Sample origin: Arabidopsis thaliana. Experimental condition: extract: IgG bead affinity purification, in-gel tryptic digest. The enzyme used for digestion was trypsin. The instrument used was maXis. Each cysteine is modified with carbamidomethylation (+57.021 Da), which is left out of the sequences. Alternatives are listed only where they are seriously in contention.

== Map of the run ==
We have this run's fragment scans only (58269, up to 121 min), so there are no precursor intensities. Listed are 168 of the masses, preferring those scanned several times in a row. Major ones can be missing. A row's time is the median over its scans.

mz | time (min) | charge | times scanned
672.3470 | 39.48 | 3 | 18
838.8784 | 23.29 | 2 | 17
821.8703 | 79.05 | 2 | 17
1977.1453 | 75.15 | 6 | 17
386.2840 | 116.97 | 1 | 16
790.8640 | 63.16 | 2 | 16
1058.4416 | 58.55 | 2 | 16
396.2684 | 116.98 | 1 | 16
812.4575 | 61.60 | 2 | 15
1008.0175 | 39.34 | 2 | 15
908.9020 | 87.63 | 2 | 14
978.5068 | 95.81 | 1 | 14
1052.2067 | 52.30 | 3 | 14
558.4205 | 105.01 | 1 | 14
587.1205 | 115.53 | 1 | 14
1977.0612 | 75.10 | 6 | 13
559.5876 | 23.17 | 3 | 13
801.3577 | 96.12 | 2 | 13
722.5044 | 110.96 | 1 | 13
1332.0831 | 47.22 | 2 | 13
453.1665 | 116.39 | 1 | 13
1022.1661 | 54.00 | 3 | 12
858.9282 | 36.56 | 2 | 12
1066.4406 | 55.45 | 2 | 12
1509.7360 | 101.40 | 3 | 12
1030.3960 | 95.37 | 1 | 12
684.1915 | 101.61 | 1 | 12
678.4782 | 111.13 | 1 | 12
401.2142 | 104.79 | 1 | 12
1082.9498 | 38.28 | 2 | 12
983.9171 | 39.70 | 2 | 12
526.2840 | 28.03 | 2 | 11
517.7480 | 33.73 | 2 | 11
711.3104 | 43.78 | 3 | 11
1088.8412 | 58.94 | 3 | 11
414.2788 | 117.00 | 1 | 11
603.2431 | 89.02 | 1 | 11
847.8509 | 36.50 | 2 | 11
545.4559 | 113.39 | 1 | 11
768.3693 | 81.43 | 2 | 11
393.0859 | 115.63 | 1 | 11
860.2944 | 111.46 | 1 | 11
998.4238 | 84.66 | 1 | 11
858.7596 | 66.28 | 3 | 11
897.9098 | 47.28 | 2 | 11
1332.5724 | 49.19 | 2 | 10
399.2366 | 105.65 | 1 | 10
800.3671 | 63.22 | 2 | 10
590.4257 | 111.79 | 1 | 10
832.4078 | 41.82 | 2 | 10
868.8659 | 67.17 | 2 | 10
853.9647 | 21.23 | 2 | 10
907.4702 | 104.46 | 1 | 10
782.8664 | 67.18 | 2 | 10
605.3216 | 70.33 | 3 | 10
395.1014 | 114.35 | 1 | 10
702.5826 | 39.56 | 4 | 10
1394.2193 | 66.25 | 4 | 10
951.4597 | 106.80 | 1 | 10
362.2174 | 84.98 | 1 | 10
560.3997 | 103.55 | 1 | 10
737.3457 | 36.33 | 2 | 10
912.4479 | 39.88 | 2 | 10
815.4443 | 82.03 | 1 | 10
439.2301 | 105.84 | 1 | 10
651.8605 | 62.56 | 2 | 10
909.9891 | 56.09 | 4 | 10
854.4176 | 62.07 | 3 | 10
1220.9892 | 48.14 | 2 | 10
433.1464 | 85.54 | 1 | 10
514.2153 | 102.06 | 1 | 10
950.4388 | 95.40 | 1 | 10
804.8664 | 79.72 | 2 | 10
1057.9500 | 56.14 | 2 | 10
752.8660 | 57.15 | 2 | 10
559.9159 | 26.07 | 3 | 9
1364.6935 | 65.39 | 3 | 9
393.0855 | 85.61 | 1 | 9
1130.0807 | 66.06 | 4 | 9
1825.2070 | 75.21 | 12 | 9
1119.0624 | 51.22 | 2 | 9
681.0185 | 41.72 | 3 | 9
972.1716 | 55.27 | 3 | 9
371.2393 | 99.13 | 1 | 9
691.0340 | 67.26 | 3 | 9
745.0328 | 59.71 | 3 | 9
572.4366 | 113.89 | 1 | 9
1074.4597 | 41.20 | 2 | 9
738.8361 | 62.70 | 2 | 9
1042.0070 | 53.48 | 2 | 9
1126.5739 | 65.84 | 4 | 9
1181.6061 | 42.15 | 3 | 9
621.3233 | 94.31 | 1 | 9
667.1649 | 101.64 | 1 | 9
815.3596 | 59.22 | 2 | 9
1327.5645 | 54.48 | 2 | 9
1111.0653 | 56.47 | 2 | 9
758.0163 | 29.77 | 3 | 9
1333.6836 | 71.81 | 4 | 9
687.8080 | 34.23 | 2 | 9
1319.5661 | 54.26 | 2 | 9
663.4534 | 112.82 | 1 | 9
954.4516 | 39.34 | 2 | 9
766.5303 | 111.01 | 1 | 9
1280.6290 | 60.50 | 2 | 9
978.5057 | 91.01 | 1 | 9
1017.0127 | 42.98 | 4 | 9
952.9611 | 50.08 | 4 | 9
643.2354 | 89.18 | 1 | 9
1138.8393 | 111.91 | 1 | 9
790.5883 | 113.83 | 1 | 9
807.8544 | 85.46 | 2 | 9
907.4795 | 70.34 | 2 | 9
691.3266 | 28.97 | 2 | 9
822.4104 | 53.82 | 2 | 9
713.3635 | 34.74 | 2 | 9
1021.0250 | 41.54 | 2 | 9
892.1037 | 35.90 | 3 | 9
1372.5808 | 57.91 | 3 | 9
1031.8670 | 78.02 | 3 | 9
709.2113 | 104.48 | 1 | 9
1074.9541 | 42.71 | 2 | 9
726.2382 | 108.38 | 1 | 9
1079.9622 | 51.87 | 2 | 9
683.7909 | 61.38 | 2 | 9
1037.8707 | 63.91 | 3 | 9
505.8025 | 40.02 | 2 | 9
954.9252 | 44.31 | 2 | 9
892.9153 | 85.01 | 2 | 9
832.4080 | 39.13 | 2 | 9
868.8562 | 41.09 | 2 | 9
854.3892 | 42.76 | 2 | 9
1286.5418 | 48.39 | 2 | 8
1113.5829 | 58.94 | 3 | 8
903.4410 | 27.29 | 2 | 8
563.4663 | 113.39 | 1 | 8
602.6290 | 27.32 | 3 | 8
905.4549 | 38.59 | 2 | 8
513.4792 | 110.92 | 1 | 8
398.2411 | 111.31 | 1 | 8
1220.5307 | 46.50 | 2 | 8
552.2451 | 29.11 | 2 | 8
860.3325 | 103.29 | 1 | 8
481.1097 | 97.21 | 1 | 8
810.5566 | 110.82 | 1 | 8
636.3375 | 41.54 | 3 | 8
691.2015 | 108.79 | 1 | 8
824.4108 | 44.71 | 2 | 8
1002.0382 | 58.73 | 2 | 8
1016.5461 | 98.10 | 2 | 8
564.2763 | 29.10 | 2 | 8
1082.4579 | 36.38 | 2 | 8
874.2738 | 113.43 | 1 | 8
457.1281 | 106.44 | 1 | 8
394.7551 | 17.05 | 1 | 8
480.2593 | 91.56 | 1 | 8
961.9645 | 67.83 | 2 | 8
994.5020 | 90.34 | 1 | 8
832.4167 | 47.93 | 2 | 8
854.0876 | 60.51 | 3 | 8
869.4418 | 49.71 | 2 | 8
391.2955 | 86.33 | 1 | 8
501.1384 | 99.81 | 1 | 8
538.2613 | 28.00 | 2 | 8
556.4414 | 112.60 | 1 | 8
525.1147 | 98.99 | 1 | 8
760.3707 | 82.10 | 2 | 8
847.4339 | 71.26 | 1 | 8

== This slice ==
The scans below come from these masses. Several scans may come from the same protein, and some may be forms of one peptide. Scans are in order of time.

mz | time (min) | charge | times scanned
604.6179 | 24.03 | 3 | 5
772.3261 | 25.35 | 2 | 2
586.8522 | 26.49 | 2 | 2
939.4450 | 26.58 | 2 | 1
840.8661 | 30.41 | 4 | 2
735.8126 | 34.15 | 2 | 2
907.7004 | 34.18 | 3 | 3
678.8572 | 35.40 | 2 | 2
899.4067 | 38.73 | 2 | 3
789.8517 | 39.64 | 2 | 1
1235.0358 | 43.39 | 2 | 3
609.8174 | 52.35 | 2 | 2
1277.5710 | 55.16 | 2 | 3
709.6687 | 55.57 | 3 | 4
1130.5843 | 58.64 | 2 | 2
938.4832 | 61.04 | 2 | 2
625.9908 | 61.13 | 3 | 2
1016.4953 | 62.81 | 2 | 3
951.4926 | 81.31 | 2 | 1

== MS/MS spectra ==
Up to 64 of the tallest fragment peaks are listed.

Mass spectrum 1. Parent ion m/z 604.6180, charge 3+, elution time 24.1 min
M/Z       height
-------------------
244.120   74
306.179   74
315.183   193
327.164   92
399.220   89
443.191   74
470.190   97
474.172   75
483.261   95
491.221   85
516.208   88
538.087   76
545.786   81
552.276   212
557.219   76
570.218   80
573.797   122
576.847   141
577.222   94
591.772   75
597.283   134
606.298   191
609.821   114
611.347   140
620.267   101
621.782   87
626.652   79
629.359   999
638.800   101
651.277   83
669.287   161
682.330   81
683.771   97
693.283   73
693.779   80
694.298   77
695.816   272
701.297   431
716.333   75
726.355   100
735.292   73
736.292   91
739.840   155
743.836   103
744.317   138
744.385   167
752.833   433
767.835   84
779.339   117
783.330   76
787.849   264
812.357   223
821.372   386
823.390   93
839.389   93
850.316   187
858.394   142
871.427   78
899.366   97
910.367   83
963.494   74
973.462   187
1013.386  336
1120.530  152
Shortlist:
1. GIYDDKFNDDPGAEKK - near certain, 99%
Peak annotations: 629.359 is y6; 821.372 is y14++; 812.357 is y14-H2O++; 315.183 is y6++; 973.462 is y9; 744.385 is y7; 669.287 is b12++; 739.840 is y13++; 1120.530 is y10; 611.347 is y6-H2O; 839.389 is b7; 682.330 is y12++; 306.179 is a3

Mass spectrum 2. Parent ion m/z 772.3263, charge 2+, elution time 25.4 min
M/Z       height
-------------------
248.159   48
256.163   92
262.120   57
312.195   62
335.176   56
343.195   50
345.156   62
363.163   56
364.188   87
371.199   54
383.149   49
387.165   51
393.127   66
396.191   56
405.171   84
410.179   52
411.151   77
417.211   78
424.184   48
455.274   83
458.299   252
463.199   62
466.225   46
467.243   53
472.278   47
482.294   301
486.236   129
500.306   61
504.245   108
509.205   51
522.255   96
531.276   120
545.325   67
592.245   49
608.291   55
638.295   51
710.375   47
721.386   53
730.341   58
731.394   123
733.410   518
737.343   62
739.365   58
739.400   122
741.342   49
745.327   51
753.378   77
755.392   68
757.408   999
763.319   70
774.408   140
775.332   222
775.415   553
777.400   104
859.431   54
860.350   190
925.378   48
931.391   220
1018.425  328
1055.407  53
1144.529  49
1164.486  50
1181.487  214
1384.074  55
Shortlist:
1. GGFTYSACVDDHSK - near certain, 99%
Peak annotations: 1018.425 is y9; 931.391 is y8; 1181.487 is y10; 860.350 is y7; 486.236 is y4; 763.319 is parent-H2O++; 345.156 is b4-H2O; 262.120 is b3; 363.163 is b4; 371.199 is y3; 925.378 is b9-H2O

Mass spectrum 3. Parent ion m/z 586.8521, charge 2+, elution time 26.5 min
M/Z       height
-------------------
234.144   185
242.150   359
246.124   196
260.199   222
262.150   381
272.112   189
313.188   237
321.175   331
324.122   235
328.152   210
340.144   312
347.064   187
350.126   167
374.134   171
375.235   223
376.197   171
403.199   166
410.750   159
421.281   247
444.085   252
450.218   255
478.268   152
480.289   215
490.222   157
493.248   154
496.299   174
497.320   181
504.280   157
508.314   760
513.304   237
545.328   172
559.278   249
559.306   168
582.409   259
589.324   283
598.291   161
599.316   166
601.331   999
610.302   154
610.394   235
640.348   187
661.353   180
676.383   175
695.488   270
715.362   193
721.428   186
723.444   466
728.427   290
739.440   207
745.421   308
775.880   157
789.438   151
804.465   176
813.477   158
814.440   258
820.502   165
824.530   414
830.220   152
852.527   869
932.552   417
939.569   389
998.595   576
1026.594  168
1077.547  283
Shortlist:
1. QIVRLISESK - likely, 65%
2. something else - long shot, 35%
Peak annotations: 998.595 is a9; 939.569 is b8; 242.150 is b2; 582.409 is a5; 450.218 is y4; 610.394 is b5; 480.289 is b4-NH3; 234.144 is y2; 497.320 is b4; 676.383 is y6; 1026.594 is b9

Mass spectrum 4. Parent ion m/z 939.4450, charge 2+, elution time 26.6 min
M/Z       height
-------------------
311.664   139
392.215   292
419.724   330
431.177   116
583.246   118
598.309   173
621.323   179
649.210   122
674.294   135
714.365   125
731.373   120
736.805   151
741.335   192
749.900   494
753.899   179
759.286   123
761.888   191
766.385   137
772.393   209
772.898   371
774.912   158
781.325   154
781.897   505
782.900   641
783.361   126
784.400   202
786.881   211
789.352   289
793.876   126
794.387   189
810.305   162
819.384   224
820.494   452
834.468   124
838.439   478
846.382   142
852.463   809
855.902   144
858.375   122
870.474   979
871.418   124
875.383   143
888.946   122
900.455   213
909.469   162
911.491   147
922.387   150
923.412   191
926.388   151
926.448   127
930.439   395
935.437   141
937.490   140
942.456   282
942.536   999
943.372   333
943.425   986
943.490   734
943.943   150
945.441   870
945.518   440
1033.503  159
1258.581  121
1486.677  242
Shortlist: unknown

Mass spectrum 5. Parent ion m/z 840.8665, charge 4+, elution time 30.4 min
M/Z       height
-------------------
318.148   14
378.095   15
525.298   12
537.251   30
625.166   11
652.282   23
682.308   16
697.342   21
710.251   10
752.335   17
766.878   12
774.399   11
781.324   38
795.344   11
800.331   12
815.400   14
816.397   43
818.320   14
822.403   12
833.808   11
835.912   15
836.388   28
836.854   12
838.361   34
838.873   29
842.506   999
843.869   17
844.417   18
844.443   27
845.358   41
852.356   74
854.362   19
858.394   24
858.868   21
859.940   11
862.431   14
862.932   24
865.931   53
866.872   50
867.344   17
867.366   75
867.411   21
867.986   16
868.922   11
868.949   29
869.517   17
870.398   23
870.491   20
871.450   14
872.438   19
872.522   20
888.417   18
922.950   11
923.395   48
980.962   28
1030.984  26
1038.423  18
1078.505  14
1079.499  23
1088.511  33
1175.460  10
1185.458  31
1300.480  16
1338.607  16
Shortlist:
1. APVEVKEEHPDGLTEVNDTDM[+15.9949]DAAEDSSDTK - very likely, 90%
Peak annotations: 852.356 is y8; 865.931 is b16++; 923.395 is y9; 816.397 is b15++; 781.324 is y7; 1088.511 is b20++; 1185.458 is y11; 537.251 is y5; 1030.984 is b19++; 1079.499 is b20-H2O++; 652.282 is y6; 1038.423 is y10; 1300.480 is y12; 922.950 is b17++

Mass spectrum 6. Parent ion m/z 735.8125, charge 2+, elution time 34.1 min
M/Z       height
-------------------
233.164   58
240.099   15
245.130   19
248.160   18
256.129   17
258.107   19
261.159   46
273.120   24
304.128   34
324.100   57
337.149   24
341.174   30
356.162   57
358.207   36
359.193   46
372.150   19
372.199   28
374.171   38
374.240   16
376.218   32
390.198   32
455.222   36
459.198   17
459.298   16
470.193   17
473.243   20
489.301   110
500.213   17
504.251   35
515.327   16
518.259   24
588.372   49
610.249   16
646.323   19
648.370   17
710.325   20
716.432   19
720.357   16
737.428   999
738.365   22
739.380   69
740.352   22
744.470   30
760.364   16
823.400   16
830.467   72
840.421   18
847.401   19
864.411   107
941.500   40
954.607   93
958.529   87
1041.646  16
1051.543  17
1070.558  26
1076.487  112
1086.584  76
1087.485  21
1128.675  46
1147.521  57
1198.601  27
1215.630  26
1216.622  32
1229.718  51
Shortlist:
1. YCAPDPEQDFTK - very likely, 90%
Peak annotations: 1076.487 is y9; 864.411 is y7; 1147.521 is y10; 324.100 is b2; 248.160 is y2

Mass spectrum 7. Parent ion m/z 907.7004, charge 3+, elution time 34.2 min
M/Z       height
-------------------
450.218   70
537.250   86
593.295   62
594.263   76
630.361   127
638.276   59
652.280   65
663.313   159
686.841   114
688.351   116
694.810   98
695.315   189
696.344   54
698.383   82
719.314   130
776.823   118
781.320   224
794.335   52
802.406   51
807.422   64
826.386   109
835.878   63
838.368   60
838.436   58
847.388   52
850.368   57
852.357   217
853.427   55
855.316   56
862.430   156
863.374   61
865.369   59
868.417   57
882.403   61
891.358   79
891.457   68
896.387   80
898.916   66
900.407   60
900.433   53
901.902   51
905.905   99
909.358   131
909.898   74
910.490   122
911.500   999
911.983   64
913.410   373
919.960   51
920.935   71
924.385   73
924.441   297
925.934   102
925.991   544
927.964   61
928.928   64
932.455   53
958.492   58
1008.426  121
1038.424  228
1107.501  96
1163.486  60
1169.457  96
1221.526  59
Relative to scan 5, this peptide measures about 639.36 Da lighter. Recurring here: scan 5's y5, y6, y7, y8 and y10.
Shortlist:
1. EEHPDGLTEVNDTDMDAAEDSSDTK - near certain, 99%
Peak annotations: 1038.424 is y10; 781.320 is y7; 852.357 is y8; 719.314 is b13++; 1008.426 is b9; 776.823 is b14++; 1169.457 is y11; 1107.501 is b10; 537.250 is y5; 450.218 is y4; 652.280 is y6; 1163.486 is y22++; 1221.526 is b11

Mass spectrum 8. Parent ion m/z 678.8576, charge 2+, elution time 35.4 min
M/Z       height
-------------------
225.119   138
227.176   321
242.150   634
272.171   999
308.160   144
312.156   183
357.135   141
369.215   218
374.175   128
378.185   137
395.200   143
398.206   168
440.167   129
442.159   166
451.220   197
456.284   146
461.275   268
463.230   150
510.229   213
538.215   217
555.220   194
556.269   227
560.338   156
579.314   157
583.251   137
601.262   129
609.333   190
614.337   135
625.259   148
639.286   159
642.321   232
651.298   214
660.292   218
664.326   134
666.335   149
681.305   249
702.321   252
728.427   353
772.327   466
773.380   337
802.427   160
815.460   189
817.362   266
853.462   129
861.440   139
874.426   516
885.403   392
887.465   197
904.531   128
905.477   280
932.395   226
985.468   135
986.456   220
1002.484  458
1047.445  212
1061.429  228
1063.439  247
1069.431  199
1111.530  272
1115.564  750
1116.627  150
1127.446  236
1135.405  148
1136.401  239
Shortlist:
1. IQIQTLGDTDPR - near certain, 99%
Peak annotations: 272.171 is y2; 1115.564 is y10; 242.150 is b2; 874.426 is y8; 1002.484 is y9; 773.380 is y7; 660.292 is y6; 456.284 is int IQTL; 378.185 is y7-H2O++

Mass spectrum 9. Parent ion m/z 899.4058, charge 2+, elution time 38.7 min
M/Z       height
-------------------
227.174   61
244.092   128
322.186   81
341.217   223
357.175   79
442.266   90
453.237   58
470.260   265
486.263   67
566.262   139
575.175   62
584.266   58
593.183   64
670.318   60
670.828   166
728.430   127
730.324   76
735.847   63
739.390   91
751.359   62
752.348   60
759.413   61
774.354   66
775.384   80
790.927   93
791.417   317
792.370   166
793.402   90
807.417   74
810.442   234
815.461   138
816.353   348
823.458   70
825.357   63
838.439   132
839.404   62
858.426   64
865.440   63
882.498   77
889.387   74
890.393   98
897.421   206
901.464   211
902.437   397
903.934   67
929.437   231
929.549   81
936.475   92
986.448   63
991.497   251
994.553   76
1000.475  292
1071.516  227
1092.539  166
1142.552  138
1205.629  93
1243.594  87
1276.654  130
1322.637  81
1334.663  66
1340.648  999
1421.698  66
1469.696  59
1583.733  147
Shortlist:
1. NM[+15.9949]DSELTGQNAEAVFR - very likely, 90%
Peak annotations: 991.497 is y9; 1092.539 is y10; 890.393 is parent-H2O++; 1205.629 is y11; 322.186 is y2; 1421.698 is y13; 1334.663 is y12; 593.183 is b5; 575.175 is b5-H2O

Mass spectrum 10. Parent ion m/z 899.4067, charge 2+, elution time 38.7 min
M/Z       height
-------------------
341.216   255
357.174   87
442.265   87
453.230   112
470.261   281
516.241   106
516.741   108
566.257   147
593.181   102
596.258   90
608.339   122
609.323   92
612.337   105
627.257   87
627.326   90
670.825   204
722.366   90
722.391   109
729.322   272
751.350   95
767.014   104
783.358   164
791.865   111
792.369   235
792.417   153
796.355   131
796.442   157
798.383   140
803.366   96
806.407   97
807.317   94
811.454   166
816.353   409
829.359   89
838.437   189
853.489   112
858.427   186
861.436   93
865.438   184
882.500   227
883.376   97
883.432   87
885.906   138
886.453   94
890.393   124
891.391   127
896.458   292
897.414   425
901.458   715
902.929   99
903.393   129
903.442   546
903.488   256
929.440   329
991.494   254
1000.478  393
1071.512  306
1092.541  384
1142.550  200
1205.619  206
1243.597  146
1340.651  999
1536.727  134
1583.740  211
The same precursor as scan 9 and at about the same time. Shared peaks include scan 9's b5, y9, y10 and y11.
Shortlist:
1. NM[+15.9949]DSELTGQNAEAVFR - very likely, 90%
Peak annotations: 1092.541 is y10; 991.494 is y9; 1205.619 is y11; 1536.727 is y14; 890.393 is parent-H2O++; 593.181 is b5; 806.407 is y7; 807.317 is b7

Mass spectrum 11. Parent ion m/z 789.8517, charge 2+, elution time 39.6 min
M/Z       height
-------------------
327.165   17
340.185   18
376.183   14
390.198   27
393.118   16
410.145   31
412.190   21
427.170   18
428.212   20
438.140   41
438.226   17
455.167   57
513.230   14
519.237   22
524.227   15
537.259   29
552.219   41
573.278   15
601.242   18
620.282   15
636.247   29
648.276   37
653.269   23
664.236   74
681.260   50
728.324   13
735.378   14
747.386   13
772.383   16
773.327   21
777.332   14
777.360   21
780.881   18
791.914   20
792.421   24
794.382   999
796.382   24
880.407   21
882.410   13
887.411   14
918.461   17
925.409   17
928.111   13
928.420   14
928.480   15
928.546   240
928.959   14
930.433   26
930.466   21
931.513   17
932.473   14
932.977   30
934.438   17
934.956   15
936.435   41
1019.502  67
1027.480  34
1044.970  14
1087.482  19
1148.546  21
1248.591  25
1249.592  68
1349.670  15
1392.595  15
Shortlist:
1. VSSDYFSQEEM[+15.9949]LK - very likely, 90%
Peak annotations: 552.219 is b5; 1027.480 is y8; 880.407 is y7; 1392.595 is y11

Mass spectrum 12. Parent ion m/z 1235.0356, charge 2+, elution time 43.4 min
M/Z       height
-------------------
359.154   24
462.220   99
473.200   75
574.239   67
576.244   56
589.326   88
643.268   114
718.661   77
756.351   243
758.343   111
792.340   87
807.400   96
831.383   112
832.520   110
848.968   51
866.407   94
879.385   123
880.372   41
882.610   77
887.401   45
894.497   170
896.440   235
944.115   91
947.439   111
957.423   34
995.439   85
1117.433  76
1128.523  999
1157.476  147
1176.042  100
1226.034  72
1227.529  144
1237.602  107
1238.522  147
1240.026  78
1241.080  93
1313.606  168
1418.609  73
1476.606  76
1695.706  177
Shortlist:
1. DAATNTSLGYGYVNYSNTDDAEK - very likely, 90%
Peak annotations: 756.351 is b8-H2O; 1695.706 is y15; 1313.606 is b13; 1238.522 is y11-NH3; 879.385 is y8; 643.268 is b7-H2O; 831.383 is b9; 462.220 is y4; 792.340 is y7; 473.200 is b5; 1418.609 is y12; 1226.034 is parent-H2O++; 574.239 is b6; 359.154 is b4

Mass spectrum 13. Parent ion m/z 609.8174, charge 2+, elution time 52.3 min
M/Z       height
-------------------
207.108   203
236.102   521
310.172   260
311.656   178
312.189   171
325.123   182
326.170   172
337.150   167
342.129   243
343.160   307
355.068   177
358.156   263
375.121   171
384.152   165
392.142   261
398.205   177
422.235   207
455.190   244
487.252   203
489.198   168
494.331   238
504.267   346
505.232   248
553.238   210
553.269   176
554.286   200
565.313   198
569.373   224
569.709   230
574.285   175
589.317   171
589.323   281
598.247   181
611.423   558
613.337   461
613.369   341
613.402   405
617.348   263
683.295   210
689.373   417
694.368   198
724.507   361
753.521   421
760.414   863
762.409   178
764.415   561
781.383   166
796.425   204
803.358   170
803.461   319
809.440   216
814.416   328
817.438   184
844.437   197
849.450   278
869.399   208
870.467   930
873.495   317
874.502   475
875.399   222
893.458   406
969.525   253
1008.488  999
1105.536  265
Shortlist:
1. LPDEFLDELK - near certain, 99%
Peak annotations: 1008.488 is y8; 764.415 is y6; 893.458 is y7; 504.267 is y4; 1105.536 is y9; 617.348 is y5; 553.269 is y9++; 326.170 is b3

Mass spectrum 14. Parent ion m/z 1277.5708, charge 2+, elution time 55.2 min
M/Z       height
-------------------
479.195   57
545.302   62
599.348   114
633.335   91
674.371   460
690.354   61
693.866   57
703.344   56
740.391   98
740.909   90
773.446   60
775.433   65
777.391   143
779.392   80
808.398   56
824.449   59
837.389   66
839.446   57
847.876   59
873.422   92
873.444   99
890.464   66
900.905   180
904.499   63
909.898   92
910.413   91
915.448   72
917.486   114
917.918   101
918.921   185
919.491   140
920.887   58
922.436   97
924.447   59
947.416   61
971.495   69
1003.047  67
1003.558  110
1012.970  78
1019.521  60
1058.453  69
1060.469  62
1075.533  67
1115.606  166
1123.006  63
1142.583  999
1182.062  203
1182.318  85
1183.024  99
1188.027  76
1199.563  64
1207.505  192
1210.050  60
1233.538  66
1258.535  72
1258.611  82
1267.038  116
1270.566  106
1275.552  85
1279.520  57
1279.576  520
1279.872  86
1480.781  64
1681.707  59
Shortlist:
1. FGGNEVVAVYYPEDKFEQGDYGA - toss-up, 60%
2. something else - toss-up, 40%
Peak annotations: 1279.576 is b12-NH3; 873.444 is b9; 1258.535 is y11; 1199.563 is b11; 1123.006 is b20++; 1681.707 is y14; 703.344 is b7

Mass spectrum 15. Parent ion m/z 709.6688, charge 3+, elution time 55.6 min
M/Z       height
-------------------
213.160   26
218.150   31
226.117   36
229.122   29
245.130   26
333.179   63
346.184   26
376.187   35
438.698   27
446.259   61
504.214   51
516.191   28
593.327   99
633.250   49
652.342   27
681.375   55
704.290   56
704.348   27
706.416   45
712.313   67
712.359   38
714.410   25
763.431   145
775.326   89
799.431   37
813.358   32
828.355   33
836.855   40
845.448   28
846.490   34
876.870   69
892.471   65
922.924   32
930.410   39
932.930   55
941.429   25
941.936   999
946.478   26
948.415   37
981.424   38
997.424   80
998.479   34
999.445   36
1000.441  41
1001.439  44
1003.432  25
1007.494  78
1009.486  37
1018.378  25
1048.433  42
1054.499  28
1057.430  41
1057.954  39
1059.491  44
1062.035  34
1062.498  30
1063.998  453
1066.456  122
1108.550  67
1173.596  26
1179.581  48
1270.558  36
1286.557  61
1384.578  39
Shortlist:
1. MLPQYDEAATDEGIFLDAK - near certain, 99%
Peak annotations: 941.936 is y17++; 1063.998 is parent++; 763.431 is y7; 593.327 is y5; 1007.494 is y9; 1108.550 is y10; 892.471 is y8; 333.179 is y3; 446.259 is y4; 704.290 is int PQYDEA; 932.930 is y17-H2O++; 633.250 is int PQYDE; 1179.581 is y11; 706.416 is y6; 1001.439 is b9-H2O; 930.410 is b8-H2O; 948.415 is b8; 226.117 is int PQ; 376.187 is int FLD; 998.479 is y18++; 218.150 is y2; 245.130 is b2

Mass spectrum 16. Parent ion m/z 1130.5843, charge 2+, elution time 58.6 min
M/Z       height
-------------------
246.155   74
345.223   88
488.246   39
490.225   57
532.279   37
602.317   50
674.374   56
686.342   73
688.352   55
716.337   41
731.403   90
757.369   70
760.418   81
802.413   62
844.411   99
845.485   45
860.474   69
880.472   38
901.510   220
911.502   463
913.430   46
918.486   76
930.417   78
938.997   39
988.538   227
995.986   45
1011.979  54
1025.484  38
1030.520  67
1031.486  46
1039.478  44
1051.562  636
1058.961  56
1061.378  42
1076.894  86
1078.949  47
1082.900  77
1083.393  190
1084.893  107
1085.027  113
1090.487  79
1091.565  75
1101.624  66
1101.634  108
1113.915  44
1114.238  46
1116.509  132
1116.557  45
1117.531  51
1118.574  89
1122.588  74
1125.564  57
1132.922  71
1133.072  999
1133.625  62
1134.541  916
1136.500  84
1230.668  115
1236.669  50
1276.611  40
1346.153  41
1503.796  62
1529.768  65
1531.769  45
Shortlist:
1. VVAGDTDVSSVELSGISDALVAR - very likely, 90%
Peak annotations: 988.538 is y10; 901.510 is y9; 1230.668 is y12; 844.411 is b9; 731.403 is y7; 345.223 is y3; 246.155 is y2; 757.369 is b8; 1101.624 is y11; 1529.768 is b16; 1503.796 is y15; 913.430 is b10-H2O; 995.986 is y20++

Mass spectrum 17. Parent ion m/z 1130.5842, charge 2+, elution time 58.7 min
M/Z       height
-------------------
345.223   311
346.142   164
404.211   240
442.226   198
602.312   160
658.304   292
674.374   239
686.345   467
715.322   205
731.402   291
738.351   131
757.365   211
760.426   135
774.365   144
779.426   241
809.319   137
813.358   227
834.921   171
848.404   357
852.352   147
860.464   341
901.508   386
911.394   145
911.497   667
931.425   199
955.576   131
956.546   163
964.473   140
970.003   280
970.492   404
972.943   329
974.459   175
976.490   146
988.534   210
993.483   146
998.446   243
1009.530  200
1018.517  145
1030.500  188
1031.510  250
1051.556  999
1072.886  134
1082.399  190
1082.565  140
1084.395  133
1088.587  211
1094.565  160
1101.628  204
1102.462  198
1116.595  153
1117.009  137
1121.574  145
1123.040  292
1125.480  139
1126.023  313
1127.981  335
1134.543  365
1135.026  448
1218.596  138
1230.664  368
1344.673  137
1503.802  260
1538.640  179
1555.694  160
Same precursor as scan 16 and at about the same time. Recurring here: that scan's b8, y3, y7, y9, y10, y11, y12 and y15.
Shortlist:
1. VVAGDTDVSSVELSGISDALVAR - near certain, 99%
Peak annotations: 901.508 is y9; 1230.664 is y12; 345.223 is y3; 658.304 is b7; 731.402 is y7; 1503.802 is y15; 1031.510 is y21++; 757.365 is b8; 988.534 is y10; 1101.628 is y11; 931.425 is b10; 442.226 is b5; 1030.500 is b11; 1121.574 is parent-H2O++

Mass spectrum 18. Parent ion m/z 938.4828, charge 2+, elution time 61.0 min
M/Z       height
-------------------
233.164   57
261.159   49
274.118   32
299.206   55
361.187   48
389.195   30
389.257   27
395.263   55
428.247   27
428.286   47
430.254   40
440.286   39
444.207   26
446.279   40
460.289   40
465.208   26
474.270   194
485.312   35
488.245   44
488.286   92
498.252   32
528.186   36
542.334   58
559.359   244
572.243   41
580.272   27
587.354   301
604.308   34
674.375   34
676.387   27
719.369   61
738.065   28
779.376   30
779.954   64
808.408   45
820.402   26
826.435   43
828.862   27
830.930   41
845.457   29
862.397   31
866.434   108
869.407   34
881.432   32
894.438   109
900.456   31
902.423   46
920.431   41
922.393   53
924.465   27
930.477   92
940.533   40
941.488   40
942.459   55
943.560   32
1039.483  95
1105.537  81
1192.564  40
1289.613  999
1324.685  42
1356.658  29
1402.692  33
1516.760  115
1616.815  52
Shortlist:
1. IFVGGLPYYFTESQVR - very likely, 90%
Peak annotations: 1289.613 is y10; 587.354 is b6; 559.359 is a6; 474.270 is b5; 866.434 is y7; 719.369 is y6; 233.164 is a2; 261.159 is b2; 361.187 is int FVGG; 808.408 is y14++; 1192.564 is y9; 446.279 is a5; 1402.692 is y11; 444.207 is int ESQV

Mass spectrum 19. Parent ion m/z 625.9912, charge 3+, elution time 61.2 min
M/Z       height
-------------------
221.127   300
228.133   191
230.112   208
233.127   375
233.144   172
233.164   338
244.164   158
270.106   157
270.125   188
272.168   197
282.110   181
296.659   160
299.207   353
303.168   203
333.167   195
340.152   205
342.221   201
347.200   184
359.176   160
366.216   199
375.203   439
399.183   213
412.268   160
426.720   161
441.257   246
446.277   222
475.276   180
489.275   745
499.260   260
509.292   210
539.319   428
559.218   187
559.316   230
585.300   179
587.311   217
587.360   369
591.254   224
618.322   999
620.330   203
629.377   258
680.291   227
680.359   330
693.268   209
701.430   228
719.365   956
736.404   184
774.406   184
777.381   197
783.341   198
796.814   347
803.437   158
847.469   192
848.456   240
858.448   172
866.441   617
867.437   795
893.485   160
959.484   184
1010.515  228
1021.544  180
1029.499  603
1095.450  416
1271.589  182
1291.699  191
The same neutral mass as scan 18, at another charge and at about the same time. The peaks in common include scan 18's b6, y6 and y7.
Shortlist:
1. IFVGGLPYYFTESQVR - very likely, 90%
Peak annotations: 618.322 is y5; 719.365 is y6; 489.275 is y4; 866.441 is y7; 1029.499 is y8; 587.360 is b6; 233.164 is a2; 1010.515 is b9; 342.221 is b3-H2O; 847.469 is b8; 228.133 is int GGL; 1271.589 is y10-H2O

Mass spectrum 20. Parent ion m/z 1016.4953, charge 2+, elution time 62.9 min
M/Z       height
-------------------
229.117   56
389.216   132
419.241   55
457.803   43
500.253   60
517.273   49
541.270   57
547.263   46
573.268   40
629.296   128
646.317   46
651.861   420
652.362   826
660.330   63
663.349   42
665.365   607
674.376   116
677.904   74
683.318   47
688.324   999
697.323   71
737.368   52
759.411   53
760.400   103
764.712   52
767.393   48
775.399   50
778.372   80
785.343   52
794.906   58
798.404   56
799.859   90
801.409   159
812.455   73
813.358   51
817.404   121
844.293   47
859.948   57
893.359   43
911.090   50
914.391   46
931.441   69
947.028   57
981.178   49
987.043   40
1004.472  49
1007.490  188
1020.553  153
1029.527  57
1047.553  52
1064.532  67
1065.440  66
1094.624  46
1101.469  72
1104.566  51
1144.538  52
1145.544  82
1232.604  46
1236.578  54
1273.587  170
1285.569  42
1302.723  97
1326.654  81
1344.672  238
Shortlist:
1. QFIQELEDDILPSEAER - near certain, 99%
Peak annotations: 688.324 is y6; 1344.672 is b11; 1007.490 is parent-H2O++; 1273.587 is y11; 801.409 is y7; 389.216 is b3; 629.296 is b5-NH3; 1326.654 is b11-H2O; 1101.469 is b9-NH3; 500.253 is b4-NH3; 1029.527 is y9; 759.411 is b6; 1144.538 is y10; 517.273 is b4; 646.317 is b5; 573.268 is y5-H2O

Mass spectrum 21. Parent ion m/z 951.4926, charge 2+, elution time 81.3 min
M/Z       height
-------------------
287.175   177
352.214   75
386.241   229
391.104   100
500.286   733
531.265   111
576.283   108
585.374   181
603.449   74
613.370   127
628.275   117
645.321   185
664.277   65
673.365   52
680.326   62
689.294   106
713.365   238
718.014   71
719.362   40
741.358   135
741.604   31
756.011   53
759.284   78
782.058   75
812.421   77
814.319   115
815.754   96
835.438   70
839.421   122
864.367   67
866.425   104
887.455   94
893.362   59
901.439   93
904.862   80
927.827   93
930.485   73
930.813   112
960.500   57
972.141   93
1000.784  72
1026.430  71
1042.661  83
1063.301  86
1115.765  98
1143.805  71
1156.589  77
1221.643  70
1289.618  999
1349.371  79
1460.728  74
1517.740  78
Shortlist:
1. [+26.0157]-IFVGGLPYYFTESQVR - toss-up, 40%
2. something else - toss-up, 60%
Peak annotations: 1289.618 is y10; 500.286 is b5; 386.241 is b3; 645.321 is y10++; 585.374 is a6; 287.175 is b2; 613.370 is b6; 866.425 is y7; 719.362 is y6

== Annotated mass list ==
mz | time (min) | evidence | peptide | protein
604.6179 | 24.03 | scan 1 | GIYDDKFNDDPGAEKK | DOT2
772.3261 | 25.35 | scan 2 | GGFTYSACVDDHSK | VSR1
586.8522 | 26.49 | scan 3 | QIVRLISESK (uncertain) | ALS, if the peptide is right
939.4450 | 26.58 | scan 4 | unassigned | -
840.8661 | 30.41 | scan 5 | APVEVKEEHPDGLTEVNDTDM[+15.9949]DAAEDSSDTK | DOT2
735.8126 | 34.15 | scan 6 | YCAPDPEQDFTK | VSR1
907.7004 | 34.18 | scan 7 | EEHPDGLTEVNDTDMDAAEDSSDTK | DOT2
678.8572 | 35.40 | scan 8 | IQIQTLGDTDPR | KLCR1
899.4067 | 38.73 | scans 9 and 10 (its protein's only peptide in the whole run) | NM[+15.9949]DSELTGQNAEAVFR | BUD13 (rests on one peptide)
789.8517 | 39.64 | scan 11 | VSSDYFSQEEM[+15.9949]LK | DOT2
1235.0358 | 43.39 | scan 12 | DAATNTSLGYGYVNYSNTDDAEK | PAB4
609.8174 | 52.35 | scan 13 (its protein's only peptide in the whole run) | LPDEFLDELK | OBE2 (rests on one peptide)
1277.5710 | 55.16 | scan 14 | FGGNEVVAVYYPEDKFEQGDYGA (uncertain) | U2AF65A, if the peptide is right
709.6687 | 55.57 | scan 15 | MLPQYDEAATDEGIFLDAK | DOT2
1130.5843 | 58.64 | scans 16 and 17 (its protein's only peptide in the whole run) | VVAGDTDVSSVELSGISDALVAR | ARID1 (rests on one peptide)
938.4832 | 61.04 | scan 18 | IFVGGLPYYFTESQVR | U2AF65A
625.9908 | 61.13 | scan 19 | IFVGGLPYYFTESQVR | U2AF65A
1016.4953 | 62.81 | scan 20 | QFIQELEDDILPSEAER | SE
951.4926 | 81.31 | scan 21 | [+26.0157]-IFVGGLPYYFTESQVR (only a guess) | U2AF65A, if the peptide is right

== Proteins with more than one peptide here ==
- Scans 1, 5, 7, 11 and 15: 5 peptides of SART-1 family protein DOT2 (DOT2, Q9LFE0). These scans cover residues 310-344, 379-391 and 580-610 of its 820 residues.
- Scans 2 and 6: 2 peptides of Vacuolar-sorting receptor 1 (VSR1, P93026). These scans cover residues 256-267 and 481-494 of its 623 residues.